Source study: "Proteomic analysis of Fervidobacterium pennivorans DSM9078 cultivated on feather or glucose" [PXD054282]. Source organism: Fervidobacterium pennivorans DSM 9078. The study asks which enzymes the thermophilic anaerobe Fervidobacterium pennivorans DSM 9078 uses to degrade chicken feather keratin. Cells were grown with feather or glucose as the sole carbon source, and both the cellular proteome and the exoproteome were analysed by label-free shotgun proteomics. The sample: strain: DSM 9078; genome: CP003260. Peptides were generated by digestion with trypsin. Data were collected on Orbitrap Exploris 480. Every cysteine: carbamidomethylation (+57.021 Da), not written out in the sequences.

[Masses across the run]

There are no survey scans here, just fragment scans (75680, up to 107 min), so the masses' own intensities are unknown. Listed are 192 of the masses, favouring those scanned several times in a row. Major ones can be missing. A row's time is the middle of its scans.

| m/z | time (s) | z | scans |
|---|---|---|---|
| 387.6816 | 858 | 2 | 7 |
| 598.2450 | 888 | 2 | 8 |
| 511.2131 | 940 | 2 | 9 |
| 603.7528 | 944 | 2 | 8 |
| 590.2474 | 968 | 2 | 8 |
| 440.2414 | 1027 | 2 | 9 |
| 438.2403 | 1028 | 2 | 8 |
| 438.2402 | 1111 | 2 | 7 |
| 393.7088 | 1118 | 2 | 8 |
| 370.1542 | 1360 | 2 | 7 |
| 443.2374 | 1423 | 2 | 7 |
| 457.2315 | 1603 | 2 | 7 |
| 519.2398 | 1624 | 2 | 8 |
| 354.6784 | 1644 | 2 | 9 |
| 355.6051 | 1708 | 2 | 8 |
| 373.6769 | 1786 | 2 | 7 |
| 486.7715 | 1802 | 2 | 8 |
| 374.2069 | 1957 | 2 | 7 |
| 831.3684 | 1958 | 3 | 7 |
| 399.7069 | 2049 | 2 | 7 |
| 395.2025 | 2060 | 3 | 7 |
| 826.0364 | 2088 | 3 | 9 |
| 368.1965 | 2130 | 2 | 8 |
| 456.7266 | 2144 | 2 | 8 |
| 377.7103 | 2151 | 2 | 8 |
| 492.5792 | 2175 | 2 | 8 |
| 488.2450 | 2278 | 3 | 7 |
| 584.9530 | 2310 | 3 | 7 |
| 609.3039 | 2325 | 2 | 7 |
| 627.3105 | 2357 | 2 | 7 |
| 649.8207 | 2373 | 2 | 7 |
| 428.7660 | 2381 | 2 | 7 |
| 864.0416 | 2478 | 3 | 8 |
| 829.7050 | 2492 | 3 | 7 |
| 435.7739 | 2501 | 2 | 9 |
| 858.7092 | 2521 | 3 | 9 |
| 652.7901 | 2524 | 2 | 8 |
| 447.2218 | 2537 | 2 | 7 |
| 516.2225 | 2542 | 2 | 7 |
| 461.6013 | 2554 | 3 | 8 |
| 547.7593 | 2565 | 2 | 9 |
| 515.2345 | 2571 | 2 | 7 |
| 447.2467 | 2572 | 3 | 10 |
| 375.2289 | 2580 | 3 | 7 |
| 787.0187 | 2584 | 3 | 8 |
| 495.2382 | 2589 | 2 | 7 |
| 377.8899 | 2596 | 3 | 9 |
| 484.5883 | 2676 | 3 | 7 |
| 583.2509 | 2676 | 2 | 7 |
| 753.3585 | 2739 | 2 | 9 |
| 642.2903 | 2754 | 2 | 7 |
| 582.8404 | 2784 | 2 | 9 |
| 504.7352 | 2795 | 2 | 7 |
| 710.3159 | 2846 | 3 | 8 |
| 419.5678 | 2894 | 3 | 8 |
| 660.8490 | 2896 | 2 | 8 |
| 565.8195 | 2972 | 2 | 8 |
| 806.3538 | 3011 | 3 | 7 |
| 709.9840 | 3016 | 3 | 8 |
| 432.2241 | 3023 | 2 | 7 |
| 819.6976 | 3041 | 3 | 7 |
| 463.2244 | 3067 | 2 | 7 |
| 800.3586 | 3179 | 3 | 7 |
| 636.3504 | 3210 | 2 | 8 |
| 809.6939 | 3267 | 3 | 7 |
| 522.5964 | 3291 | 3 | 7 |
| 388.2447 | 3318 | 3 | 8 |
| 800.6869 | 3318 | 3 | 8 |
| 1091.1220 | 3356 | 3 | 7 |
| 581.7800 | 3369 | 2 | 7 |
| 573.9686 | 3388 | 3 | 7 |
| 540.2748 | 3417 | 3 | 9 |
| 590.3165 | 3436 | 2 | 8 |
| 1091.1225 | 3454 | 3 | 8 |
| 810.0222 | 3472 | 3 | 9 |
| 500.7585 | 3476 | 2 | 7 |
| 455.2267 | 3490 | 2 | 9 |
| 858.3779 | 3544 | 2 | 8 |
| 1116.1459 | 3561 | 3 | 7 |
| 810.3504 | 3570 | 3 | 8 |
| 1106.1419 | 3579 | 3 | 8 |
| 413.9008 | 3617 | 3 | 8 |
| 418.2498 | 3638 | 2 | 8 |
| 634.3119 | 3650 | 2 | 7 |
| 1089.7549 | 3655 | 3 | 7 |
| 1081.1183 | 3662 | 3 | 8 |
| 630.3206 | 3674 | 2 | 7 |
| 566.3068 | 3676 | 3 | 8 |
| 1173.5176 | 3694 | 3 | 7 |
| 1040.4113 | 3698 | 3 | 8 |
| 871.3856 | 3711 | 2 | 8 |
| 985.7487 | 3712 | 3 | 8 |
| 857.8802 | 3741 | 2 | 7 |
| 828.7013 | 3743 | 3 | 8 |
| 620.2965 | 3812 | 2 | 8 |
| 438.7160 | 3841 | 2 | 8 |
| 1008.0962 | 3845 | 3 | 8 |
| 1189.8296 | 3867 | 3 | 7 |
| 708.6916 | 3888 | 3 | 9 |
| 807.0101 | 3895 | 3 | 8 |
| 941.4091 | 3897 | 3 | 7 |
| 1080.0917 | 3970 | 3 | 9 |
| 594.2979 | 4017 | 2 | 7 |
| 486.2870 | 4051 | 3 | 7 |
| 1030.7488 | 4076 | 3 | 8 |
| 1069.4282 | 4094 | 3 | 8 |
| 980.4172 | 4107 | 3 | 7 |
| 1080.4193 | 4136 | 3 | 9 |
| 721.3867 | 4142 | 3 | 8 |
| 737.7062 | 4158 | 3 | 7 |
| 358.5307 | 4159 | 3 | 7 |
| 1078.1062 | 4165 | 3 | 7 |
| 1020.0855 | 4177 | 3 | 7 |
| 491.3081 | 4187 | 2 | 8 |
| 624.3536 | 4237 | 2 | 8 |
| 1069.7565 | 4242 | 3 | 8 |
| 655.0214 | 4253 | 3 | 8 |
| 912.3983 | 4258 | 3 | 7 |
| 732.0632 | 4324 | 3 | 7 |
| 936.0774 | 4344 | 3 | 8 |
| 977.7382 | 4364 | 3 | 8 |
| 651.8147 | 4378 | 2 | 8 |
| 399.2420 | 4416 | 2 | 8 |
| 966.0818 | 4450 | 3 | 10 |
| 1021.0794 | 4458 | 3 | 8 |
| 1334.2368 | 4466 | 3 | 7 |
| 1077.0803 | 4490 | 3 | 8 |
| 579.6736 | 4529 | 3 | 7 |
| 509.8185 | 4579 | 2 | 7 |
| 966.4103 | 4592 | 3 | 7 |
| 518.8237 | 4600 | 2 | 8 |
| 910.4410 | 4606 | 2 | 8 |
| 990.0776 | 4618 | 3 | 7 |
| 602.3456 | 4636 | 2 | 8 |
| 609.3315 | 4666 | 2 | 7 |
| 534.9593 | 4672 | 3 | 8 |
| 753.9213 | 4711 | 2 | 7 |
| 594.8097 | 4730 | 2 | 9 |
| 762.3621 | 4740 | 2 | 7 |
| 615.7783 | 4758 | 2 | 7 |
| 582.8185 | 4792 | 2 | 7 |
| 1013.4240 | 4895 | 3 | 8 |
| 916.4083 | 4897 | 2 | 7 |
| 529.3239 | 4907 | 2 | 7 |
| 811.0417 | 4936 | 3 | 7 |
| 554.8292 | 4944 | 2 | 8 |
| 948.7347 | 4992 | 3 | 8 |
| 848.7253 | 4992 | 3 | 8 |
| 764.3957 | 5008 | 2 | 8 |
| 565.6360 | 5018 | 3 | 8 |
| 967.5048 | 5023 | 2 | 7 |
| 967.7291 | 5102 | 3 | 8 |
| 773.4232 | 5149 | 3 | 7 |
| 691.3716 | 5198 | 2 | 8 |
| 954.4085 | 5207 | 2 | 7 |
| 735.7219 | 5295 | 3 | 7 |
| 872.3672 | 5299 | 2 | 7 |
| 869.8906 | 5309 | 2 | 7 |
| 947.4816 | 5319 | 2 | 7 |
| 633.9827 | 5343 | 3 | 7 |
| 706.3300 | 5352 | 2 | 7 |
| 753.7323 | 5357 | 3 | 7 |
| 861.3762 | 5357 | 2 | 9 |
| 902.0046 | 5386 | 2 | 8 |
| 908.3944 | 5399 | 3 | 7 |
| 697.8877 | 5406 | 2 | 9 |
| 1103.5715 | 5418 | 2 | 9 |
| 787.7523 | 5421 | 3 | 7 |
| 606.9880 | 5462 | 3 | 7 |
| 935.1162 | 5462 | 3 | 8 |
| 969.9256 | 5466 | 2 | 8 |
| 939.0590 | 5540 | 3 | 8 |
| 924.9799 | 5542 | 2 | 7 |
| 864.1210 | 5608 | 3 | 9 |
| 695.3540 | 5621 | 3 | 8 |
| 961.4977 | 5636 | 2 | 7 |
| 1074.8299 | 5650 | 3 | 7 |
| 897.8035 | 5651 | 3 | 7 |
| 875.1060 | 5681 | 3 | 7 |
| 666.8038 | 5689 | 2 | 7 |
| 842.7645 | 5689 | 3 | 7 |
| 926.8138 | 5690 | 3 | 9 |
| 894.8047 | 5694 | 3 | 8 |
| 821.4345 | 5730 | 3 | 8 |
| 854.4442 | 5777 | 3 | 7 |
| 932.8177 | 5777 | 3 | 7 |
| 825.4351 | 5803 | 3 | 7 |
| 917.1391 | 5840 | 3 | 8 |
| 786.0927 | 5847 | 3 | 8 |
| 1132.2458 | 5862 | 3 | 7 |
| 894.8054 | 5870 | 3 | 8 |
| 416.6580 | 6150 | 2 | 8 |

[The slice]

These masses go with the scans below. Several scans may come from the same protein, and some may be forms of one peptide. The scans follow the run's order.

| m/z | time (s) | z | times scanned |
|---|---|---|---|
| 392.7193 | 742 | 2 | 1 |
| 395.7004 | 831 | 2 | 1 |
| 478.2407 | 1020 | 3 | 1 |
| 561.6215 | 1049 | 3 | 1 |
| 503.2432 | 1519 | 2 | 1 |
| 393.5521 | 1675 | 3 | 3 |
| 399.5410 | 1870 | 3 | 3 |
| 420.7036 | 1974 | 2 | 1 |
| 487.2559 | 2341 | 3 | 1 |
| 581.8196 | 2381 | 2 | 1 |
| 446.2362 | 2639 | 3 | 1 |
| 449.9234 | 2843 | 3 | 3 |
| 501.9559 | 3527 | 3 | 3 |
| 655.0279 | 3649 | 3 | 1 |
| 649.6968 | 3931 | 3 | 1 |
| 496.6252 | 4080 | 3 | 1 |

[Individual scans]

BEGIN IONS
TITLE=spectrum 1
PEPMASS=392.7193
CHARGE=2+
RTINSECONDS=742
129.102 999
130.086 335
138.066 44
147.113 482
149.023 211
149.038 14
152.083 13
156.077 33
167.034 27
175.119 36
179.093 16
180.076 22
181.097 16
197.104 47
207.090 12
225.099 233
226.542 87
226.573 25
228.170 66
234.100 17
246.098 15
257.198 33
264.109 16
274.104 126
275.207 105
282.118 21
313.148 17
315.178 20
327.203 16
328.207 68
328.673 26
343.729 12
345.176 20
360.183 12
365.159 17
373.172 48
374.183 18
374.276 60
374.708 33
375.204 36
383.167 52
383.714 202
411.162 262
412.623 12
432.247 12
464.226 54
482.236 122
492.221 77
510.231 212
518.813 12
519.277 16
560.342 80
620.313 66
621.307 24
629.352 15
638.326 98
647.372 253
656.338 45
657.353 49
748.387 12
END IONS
Candidate: HSGEVKK [99%]
Source protein: Anti-sigma factor antagonist (Ferpe_1887, H9UEJ3)
Marked peaks:
y1: 147.113
y2: 275.207
y3: 374.276
y5: 560.342
y6: 647.372
b2: 225.099
b3: 282.118
b4: 411.162
b5: 510.231
b6: 638.326
y1-H2O: 129.102
y1-NH3: 130.086
y2-H2O: 257.198
b2-H2O: 207.090
b3-H2O: 264.109
b5-H2O: 492.221
b6-H2O: 620.313
a2: 197.104
a4: 383.167
a5: 482.236
precursor-H2O 2+: 383.714
internal-VK: 228.170
internal-SGE: 274.104
internal-SGEV: 373.172

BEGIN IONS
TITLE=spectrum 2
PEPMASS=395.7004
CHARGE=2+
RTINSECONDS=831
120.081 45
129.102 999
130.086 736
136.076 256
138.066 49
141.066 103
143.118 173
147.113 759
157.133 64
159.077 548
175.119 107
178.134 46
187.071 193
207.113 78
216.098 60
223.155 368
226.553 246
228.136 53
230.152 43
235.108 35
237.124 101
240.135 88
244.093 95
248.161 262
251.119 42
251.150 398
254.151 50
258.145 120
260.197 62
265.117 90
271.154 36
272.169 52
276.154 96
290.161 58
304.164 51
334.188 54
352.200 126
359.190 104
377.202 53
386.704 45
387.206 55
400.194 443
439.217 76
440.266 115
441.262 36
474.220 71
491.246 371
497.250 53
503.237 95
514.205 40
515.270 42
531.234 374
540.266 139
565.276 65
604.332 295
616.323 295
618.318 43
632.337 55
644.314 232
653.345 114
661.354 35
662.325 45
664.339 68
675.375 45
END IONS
Candidate: DAINETK [95%]
Source protein: Anti-sigma factor antagonist (Ferpe_1887, H9UEJ3)
Marked peaks:
y1: 147.113
y2: 248.161
y3: 377.202
y4: 491.246
y5: 604.332
b2: 187.071
y1-H2O: 129.102
y1-NH3: 130.086
y2-H2O: 230.152
y3-H2O: 359.190
y4-NH3: 474.220
y4-H2O 2+: 237.124
a2: 159.077

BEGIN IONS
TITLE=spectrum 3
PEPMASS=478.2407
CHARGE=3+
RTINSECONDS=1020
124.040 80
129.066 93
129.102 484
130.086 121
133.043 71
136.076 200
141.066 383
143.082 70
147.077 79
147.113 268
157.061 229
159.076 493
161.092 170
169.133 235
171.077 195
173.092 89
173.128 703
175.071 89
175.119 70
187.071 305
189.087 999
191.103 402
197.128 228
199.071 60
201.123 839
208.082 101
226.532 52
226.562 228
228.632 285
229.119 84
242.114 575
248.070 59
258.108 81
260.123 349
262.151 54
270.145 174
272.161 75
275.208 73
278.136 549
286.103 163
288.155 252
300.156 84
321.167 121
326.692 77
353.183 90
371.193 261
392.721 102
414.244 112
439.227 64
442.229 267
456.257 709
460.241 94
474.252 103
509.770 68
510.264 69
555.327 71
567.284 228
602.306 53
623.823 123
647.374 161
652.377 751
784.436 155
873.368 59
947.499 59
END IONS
Compared with scan 1, the neutral mass is about 648.28 Da heavier. The peaks in common include that scan's y1, y2 and y6. Shifted by that mass: scan 1's b2 to 873.368 (b8 here).
Candidate: GEIDAYHSGEVKK [99%]
Source protein: Anti-sigma factor antagonist (Ferpe_1887, H9UEJ3)
Marked peaks:
y1: 147.113
y2: 275.208
y6: 647.374
y7: 784.436
y7 2+: 392.721
y8: 947.499
y8 2+: 474.252
y9 2+: 509.770
y10 2+: 567.284
y11 2+: 623.823
b2: 187.071
b3: 300.156
b8: 873.368
y1-H2O: 129.102
y1-NH3: 130.086
a2: 159.076
a3: 272.161
Imm-Y: 136.076

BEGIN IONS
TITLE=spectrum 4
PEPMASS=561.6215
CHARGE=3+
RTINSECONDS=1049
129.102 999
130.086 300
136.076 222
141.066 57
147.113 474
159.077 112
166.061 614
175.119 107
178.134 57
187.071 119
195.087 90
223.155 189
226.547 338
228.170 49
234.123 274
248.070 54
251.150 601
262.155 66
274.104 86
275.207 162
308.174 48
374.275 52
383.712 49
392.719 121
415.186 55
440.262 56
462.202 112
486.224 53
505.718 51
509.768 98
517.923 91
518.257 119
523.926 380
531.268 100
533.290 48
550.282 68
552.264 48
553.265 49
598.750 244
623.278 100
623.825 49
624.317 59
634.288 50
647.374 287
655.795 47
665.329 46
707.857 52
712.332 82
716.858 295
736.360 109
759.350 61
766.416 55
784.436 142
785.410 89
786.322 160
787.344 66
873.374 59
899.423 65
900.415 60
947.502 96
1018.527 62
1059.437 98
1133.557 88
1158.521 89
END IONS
Relative to scan 3, this peptide measures about 250.14 Da heavier. Shared peaks include scan 3's y1, y2, y6, y7, y7 2+, y8, y9 2+ and y11 2+.
Candidate: IHGEIDAYHSGEVKK [99%]
Source protein: Anti-sigma factor antagonist (Ferpe_1887, H9UEJ3)
Marked peaks:
y1: 147.113
y2: 275.207
y3: 374.275
y6: 647.374
y7: 784.436
y7 2+: 392.719
y8: 947.502
y9: 1018.527
y9 2+: 509.768
y10: 1133.557
y11 2+: 623.825
y13 2+: 716.858
y14 3+: 523.926
b2: 251.150
b3: 308.174
b6: 665.329
b7: 736.360
b8: 899.423
y1-H2O: 129.102
y1-NH3: 130.086
y7-H2O: 766.416
y7-H2O 2+: 383.712
y13-H2O 2+: 707.857
b10-H2O 2+: 553.265
a2: 223.155
internal-GE-CO: 159.077
internal-GE: 187.071
internal-HG: 195.087
internal-VK: 228.170
internal-SGE: 274.104
Imm-Y: 136.076

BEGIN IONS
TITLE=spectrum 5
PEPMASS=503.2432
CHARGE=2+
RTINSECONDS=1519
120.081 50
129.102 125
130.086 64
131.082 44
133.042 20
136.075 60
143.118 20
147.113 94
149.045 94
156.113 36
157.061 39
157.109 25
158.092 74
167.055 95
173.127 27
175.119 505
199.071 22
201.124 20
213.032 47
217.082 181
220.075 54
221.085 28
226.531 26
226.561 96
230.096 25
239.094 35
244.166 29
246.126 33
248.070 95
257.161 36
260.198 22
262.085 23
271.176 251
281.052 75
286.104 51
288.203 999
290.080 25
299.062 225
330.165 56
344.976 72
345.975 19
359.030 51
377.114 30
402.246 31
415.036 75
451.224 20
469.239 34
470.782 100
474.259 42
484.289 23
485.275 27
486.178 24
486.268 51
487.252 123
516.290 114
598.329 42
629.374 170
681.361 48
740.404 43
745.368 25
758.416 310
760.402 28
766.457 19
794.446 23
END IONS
Candidate: SCELNNIR [99%]
Source protein: N-acetylglucosamine 6-phosphate deacetylase (Ferpe_1025, H9UC90)
Marked peaks:
y1: 175.119
y2: 288.203
y3: 402.246
y4: 516.290
y5: 629.374
y6: 758.416
b2: 248.070
b3: 377.114
y1-H2O: 157.109
y1-NH3: 158.092
y2-NH3: 271.176
y6-H2O: 740.404
a2: 220.075
internal-CE-CO: 262.085
internal-CE: 290.080
Imm-C(cam): 133.042

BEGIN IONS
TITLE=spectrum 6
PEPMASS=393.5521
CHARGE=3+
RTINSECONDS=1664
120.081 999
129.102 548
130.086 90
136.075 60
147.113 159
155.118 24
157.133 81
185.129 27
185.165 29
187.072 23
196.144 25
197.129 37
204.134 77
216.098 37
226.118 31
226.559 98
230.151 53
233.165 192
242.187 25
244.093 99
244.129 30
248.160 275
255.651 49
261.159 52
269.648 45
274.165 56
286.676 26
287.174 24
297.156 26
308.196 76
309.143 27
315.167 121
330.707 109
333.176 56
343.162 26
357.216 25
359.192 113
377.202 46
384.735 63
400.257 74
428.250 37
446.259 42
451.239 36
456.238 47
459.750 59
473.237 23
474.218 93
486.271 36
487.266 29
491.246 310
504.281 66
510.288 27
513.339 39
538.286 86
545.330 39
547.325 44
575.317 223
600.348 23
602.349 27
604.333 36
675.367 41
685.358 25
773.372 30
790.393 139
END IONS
Relative to scan 2, the neutral mass is about 388.25 Da heavier. Shared peaks include scan 2's y1, y2, y3, y4 and y5. Shifted by that mass: scan 2's b2 to 575.317 (b5 here).
Candidate: FLKDAINETK [99%]
Source protein: Anti-sigma factor antagonist (Ferpe_1887, H9UEJ3)
Marked peaks:
y1: 147.113
y2: 248.160
y3: 377.202
y4: 491.246
y5: 604.333
y6: 675.367
y7: 790.393
y8 2+: 459.750
b2: 261.159
b4: 504.281
b5: 575.317
y1-H2O: 129.102
y1-NH3: 130.086
y2-H2O: 230.151
y3-H2O: 359.192
y4-H2O: 473.237
y4-NH3: 474.218
y7-NH3: 773.372
y8-NH3 2+: 451.239
b4-H2O: 486.271
b4-NH3 2+: 244.129
a2: 233.165
a5: 547.325
internal-AI-CO: 157.133
internal-AI: 185.129
internal-DA: 187.072
internal-NE-CO: 216.098
internal-LK: 242.187
internal-NE: 244.093
internal-KDA: 315.167
internal-LKD: 357.216
internal-LKDA: 428.250
Imm-F: 120.081

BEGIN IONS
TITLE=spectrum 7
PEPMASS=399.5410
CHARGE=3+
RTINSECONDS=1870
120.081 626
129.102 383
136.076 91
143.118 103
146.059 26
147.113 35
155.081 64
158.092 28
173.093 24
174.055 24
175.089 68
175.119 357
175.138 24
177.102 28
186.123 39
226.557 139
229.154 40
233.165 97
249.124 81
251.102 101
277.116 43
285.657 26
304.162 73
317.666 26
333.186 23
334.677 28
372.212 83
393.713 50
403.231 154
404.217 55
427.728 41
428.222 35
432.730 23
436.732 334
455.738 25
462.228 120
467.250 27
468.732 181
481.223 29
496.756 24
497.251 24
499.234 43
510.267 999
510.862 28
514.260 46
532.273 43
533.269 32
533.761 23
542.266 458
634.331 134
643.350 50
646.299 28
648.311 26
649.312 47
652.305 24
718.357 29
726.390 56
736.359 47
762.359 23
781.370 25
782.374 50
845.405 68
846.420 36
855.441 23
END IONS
Candidate: IFEM(+15.99)TRLDR [85%]
Source protein: Anti-sigma factor antagonist (Ferpe_1887, H9UEJ3)
Marked peaks:
y1: 175.119
y3: 403.231
y7 2+: 468.732
y8 2+: 542.266
y1-NH3: 158.092
y5-NH3: 643.350
y7-CH4SO 2+: 436.732
y8-CH4SO 2+: 510.267
a2: 233.165
Imm-F: 120.081

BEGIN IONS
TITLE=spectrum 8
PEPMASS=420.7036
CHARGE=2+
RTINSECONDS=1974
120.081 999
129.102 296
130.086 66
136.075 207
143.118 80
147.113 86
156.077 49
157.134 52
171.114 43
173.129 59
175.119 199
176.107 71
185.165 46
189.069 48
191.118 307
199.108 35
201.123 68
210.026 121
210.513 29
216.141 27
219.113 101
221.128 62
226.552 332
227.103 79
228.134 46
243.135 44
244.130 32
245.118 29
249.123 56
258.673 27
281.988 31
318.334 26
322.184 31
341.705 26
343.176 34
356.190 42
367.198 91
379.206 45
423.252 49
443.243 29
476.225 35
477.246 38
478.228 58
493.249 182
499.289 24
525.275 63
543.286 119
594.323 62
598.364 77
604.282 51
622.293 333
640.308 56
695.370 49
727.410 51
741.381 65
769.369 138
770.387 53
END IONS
Candidate: AFENGFR [99%]
Source protein: N-acetylglucosamine 6-phosphate deacetylase (Ferpe_1025, H9UC90)
Marked peaks:
y1: 175.119
y2: 322.184
y3: 379.206
y4: 493.249
y5: 622.293
y6: 769.369
b2: 219.113
y4-NH3: 476.225
y5-H2O: 604.282
a2: 191.118
Imm-F: 120.081

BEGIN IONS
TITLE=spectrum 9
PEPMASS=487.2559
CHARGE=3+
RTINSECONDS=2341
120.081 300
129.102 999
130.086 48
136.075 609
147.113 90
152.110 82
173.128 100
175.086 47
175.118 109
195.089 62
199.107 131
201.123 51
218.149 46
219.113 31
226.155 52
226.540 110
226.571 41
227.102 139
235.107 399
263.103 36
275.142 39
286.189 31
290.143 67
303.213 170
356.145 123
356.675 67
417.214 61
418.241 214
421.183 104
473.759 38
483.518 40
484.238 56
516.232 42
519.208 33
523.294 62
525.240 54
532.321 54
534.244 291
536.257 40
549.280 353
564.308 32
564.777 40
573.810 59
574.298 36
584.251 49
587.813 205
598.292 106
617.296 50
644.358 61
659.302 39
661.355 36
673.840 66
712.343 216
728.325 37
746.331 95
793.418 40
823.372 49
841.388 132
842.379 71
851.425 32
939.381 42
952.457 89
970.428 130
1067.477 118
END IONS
Candidate: ISIGHTDATFAQAK [90%]
Source protein: N-acetylglucosamine 6-phosphate deacetylase (Ferpe_1025, H9UC90)
Marked peaks:
y1: 147.113
y2: 218.149
y5: 564.308
y8: 851.425
y13 2+: 673.840
b2: 201.123
y1-H2O: 129.102
y1-NH3: 130.086
y8-H2O 2+: 417.214
y10-H2O 2+: 536.257
y11-H2O 2+: 564.777
a2: 173.128
Imm-F: 120.081
Likely also present: DFKPEEYMDRK/3 at m/z 486.56, with b2 263.103, y2 303.213, y3 418.241, y4 549.280, b5 617.296, y5 712.343, b6 746.331, y6 841.388, y7 970.428, y8 1067.477

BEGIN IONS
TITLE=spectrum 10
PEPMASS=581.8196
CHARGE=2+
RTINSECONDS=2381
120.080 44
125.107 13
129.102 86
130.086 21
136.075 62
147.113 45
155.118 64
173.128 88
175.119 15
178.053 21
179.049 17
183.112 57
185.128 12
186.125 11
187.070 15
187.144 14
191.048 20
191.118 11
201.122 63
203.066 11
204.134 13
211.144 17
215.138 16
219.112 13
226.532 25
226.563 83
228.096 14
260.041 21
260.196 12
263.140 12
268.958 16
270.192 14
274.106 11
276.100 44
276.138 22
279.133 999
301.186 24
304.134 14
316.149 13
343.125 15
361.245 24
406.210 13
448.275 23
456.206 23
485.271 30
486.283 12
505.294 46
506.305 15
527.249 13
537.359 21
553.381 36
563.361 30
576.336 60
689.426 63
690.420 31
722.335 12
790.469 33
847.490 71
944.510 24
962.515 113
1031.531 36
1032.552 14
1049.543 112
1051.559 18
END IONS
Candidate: LSDGTLAGSTLK [99%]
Source protein: N-acetylglucosamine 6-phosphate deacetylase (Ferpe_1025, H9UC90)
Marked peaks:
y1: 147.113
y2: 260.196
y3: 361.245
y4: 448.275
y5: 505.294
y6: 576.336
y7: 689.426
y8: 790.469
y9: 847.490
y10: 962.515
y11: 1049.543
b2: 201.122
b3: 316.149
y1-H2O: 129.102
y1-NH3: 130.086
y10-H2O: 944.510
y11-H2O: 1031.531
b2-H2O: 183.112
b5-H2O: 456.206
a2: 173.128

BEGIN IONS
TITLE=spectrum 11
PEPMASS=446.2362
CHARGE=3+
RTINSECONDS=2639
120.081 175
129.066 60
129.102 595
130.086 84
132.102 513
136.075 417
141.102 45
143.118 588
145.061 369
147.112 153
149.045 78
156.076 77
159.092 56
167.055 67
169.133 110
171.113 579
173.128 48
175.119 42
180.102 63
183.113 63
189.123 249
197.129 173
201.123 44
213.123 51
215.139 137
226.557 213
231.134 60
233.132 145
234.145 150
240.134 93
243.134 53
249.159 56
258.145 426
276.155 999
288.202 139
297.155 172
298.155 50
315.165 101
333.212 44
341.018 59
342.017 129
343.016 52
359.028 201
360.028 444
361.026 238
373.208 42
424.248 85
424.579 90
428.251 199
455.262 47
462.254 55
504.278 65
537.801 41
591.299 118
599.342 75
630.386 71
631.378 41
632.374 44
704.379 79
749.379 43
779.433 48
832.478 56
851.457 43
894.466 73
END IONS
Candidate: unassigned
Some peaks fit a peptide that may have been co-isolated: M(+15.99)LIEKIEEVSK/3 at m/z 445.58, with y1 147.112, y2 234.145, y3 333.212, y4 462.254, y5 591.299, y6 704.379, y7 832.478

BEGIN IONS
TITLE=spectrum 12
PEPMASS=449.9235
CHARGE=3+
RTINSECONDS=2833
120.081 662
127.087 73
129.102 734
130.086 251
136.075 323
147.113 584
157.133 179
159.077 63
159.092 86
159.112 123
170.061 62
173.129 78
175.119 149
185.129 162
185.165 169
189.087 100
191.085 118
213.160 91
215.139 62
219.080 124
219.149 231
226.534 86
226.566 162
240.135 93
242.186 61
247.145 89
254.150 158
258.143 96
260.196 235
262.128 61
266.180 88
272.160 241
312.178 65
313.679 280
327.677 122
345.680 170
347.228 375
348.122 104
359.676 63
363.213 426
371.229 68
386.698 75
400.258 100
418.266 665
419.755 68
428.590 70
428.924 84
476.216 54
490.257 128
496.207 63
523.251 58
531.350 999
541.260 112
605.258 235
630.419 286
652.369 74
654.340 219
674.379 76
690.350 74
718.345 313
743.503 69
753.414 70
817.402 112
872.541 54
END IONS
Candidate: M(+15.99)AEKELVLASLK [99%]
Source protein: Anti-sigma factor antagonist (Ferpe_1887, H9UEJ3)
Marked peaks:
y1: 147.113
y2: 260.196
y3: 347.228
y4: 418.266
y5: 531.350
y5 2+: 266.180
y6: 630.419
y7: 743.503
y8: 872.541
b2: 219.080
b3: 348.122
b4: 476.216
b5: 605.258
b6: 718.345
b6 2+: 359.676
y1-H2O: 129.102
y1-NH3: 130.086
y2-H2O: 242.186
y4-H2O: 400.258
b5-CH4SO: 541.260
b7-CH4SO: 753.414
a2: 191.085
a6: 690.350
precursor-CH4SO 3+: 428.590
precursor 2+: 674.379
internal-LA-CO: 157.133
internal-AS: 159.077
internal-LA: 185.129
internal-LV-CO: 185.165
internal-LV: 213.160
internal-EK-H2O: 240.135
internal-LAS-H2O: 254.150
internal-EK: 258.143
internal-LAS: 272.160
internal-KEL: 371.229
precursor-CH4SO 3+ M+1: 428.924

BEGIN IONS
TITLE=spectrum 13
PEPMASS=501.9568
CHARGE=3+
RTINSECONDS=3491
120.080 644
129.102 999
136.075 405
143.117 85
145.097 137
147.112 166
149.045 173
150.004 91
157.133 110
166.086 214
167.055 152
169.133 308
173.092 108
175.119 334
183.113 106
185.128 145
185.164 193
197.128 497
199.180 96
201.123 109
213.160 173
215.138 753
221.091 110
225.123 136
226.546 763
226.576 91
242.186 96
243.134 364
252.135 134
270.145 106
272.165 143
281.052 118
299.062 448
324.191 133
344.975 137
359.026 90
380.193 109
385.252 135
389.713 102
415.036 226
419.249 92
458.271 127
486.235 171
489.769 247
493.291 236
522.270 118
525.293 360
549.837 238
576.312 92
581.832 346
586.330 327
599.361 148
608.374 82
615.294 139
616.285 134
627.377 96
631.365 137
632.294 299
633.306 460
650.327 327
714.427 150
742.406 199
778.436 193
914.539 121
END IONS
Candidate: ELVLASLKQTVM(+15.99)R [99%]
Source protein: Anti-sigma factor antagonist (Ferpe_1887, H9UEJ3)
Marked peaks:
y1: 175.119
y4: 522.270
y5: 650.327
y6 2+: 389.713
y8 2+: 489.769
y9 2+: 525.293
y10 2+: 581.832
y11 2+: 631.365
b2: 243.134
y4-CH4SO: 458.271
y5-CH4SO: 586.330
y5-NH3: 633.306
y6-CH4SO: 714.427
y8-CH4SO: 914.539
y9-CH4SO 2+: 493.291
y10-CH4SO 2+: 549.837
b2-H2O: 225.123
b3-H2O: 324.191
a2: 215.138

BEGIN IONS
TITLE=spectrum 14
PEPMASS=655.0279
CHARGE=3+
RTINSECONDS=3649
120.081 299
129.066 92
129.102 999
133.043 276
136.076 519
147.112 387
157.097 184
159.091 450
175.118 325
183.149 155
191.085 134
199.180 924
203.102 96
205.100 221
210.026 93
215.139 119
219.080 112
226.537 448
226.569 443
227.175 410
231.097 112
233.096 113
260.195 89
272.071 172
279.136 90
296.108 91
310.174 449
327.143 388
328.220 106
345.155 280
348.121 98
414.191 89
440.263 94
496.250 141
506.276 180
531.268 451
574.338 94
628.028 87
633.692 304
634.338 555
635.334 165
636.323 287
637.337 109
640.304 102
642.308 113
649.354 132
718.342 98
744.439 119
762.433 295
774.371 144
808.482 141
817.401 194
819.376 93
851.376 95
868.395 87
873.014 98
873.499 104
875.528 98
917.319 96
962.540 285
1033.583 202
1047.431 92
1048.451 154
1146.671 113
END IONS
Relative to scan 12, the neutral mass is about 615.31 Da heavier. The peaks in common include scan 12's b2, b3 and b6. Moved by the same mass: scan 12's y1 to 762.433 (y6 here), y2 to 875.528 (y7 here), y3 to 962.540 (y8 here), y4 to 1033.583 (y9 here), y5 to 1146.671 (y10 here).
Candidate: M(+15.99)AEKELVLASLKQTVMR [99%]
Source protein: Anti-sigma factor antagonist (Ferpe_1887, H9UEJ3)
Marked peaks:
y1: 175.118
y4: 506.276
y5: 634.338
y6: 762.433
y7: 875.528
y8: 962.540
y9: 1033.583
y10: 1146.671
y13 2+: 744.439
y14 2+: 808.482
y15 2+: 873.014
b2: 219.080
b3: 348.121
b6: 718.342
b7: 817.401
a2: 191.085
precursor-CH4SO 3+: 633.692
precursor-NH3 3+: 649.354

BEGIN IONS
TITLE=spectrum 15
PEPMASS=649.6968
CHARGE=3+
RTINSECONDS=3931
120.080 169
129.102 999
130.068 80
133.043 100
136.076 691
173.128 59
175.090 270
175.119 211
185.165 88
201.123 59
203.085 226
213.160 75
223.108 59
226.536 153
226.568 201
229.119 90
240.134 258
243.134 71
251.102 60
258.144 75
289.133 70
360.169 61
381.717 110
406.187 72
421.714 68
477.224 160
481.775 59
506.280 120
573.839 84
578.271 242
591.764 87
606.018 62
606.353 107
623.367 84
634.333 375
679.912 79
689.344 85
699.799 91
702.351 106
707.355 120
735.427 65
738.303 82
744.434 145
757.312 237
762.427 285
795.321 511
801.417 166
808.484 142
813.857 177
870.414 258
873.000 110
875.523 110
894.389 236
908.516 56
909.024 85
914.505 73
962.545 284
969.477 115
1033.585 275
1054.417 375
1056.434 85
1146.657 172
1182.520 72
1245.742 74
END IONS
Relative to scan 14, this peptide measures about 15.99 Da lighter. Shared peaks include scan 14's y6, y7, y8, y9, y10, y13 2+, y14 2+ and y15 2+. Shifted by that mass: scan 14's b2 to 203.085, b6 to 702.351, b7 to 801.417.
Candidate: MAEKELVLASLKQTVMR [99%]
Source protein: Anti-sigma factor antagonist (Ferpe_1887, H9UEJ3)
Marked peaks:
y1: 175.119
y4: 506.280
y5: 634.333
y6: 762.427
y6 2+: 381.717
y7: 875.523
y8: 962.545
y8 2+: 481.775
y9: 1033.585
y10: 1146.657
y10 2+: 573.839
y11: 1245.742
y11 2+: 623.367
y12 2+: 679.912
y13 2+: 744.434
y14 2+: 808.484
y15 2+: 873.000
y16 2+: 908.516
y16 3+: 606.018
b2: 203.085
b6: 702.351
b7: 801.417
b8: 914.505
y2-NH3: 289.133
y13-H2O 2+: 735.427
a2: 175.090
y16 3+ M+1: 606.353
y16 2+ M+1: 909.024

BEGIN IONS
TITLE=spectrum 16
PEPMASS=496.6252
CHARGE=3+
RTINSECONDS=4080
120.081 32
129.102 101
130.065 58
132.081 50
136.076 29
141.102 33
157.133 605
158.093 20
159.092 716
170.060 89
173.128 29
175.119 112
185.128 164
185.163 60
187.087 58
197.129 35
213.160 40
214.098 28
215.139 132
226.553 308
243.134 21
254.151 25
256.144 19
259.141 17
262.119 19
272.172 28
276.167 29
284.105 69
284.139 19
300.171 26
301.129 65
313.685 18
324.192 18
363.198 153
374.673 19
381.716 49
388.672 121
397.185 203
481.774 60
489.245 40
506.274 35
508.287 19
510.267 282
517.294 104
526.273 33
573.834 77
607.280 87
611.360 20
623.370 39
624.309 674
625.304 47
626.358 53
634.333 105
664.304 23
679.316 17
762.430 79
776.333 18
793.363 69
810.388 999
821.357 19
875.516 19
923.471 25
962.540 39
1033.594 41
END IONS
Against scan 13, the neutral mass is about 15.99 Da lighter. Recurring here: that scan's b2 and y1. Shifted by that mass, divided by the ion's charge: scan 13's y4 to 506.274, y5 to 634.333, y6 2+ to 381.716, y8 2+ to 481.774, y9 2+ to 517.294.
Candidate: ELVLASLKQTVMR [99%]
Source protein: Anti-sigma factor antagonist (Ferpe_1887, H9UEJ3)
Marked peaks:
y1: 175.119
y4: 506.274
y5: 634.333
y6: 762.430
y6 2+: 381.716
y7: 875.516
y8: 962.540
y8 2+: 481.774
y9: 1033.594
y9 2+: 517.294
y10 2+: 573.834
y11 2+: 623.370
b2: 243.134
y1-NH3: 158.093
y4-NH3: 489.245
y9-H2O 2+: 508.287
b3-H2O: 324.192
a2: 215.139

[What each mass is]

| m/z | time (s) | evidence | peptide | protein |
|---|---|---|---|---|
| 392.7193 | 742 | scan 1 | HSGEVKK | Anti-sigma factor antagonist (H9UEJ3) |
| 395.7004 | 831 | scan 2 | DAINETK | Anti-sigma factor antagonist (H9UEJ3) |
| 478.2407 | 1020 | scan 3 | GEIDAYHSGEVKK | Anti-sigma factor antagonist (H9UEJ3) |
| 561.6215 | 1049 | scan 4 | IHGEIDAYHSGEVKK | Anti-sigma factor antagonist (H9UEJ3) |
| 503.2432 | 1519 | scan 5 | SCELNNIR | N-acetylglucosamine 6-phosphate deacetylase (H9UC90) |
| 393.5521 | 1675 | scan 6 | FLKDAINETK | Anti-sigma factor antagonist (H9UEJ3) |
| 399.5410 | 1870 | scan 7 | IFEM(+15.99)TRLDR | Anti-sigma factor antagonist (H9UEJ3) |
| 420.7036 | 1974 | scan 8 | AFENGFR | N-acetylglucosamine 6-phosphate deacetylase (H9UC90) |
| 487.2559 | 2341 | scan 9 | ISIGHTDATFAQAK | N-acetylglucosamine 6-phosphate deacetylase (H9UC90) |
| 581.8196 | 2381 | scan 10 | LSDGTLAGSTLK | N-acetylglucosamine 6-phosphate deacetylase (H9UC90) |
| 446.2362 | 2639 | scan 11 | no label | - |
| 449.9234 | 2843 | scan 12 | M(+15.99)AEKELVLASLK | Anti-sigma factor antagonist (H9UEJ3) |
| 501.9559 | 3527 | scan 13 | ELVLASLKQTVM(+15.99)R | Anti-sigma factor antagonist (H9UEJ3) |
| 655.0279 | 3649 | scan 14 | M(+15.99)AEKELVLASLKQTVMR | Anti-sigma factor antagonist (H9UEJ3) |
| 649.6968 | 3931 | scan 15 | MAEKELVLASLKQTVMR | Anti-sigma factor antagonist (H9UEJ3) |
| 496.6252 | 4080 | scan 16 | ELVLASLKQTVMR | Anti-sigma factor antagonist (H9UEJ3) |

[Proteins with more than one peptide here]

- Scans 1, 2, 3, 4, 6, 7, 12, 13, 14, 15 and 16: 9 peptides of Anti-sigma factor antagonist (Ferpe_1887, H9UEJ3). These scans cover residues 18-42 and 73-98 of its 109 residues.
- Scans 5, 8, 9 and 10: 4 peptides of N-acetylglucosamine 6-phosphate deacetylase (Ferpe_1025, H9UC90). These scans cover residues 161-182, 184-190 and 279-290 of its 351 residues.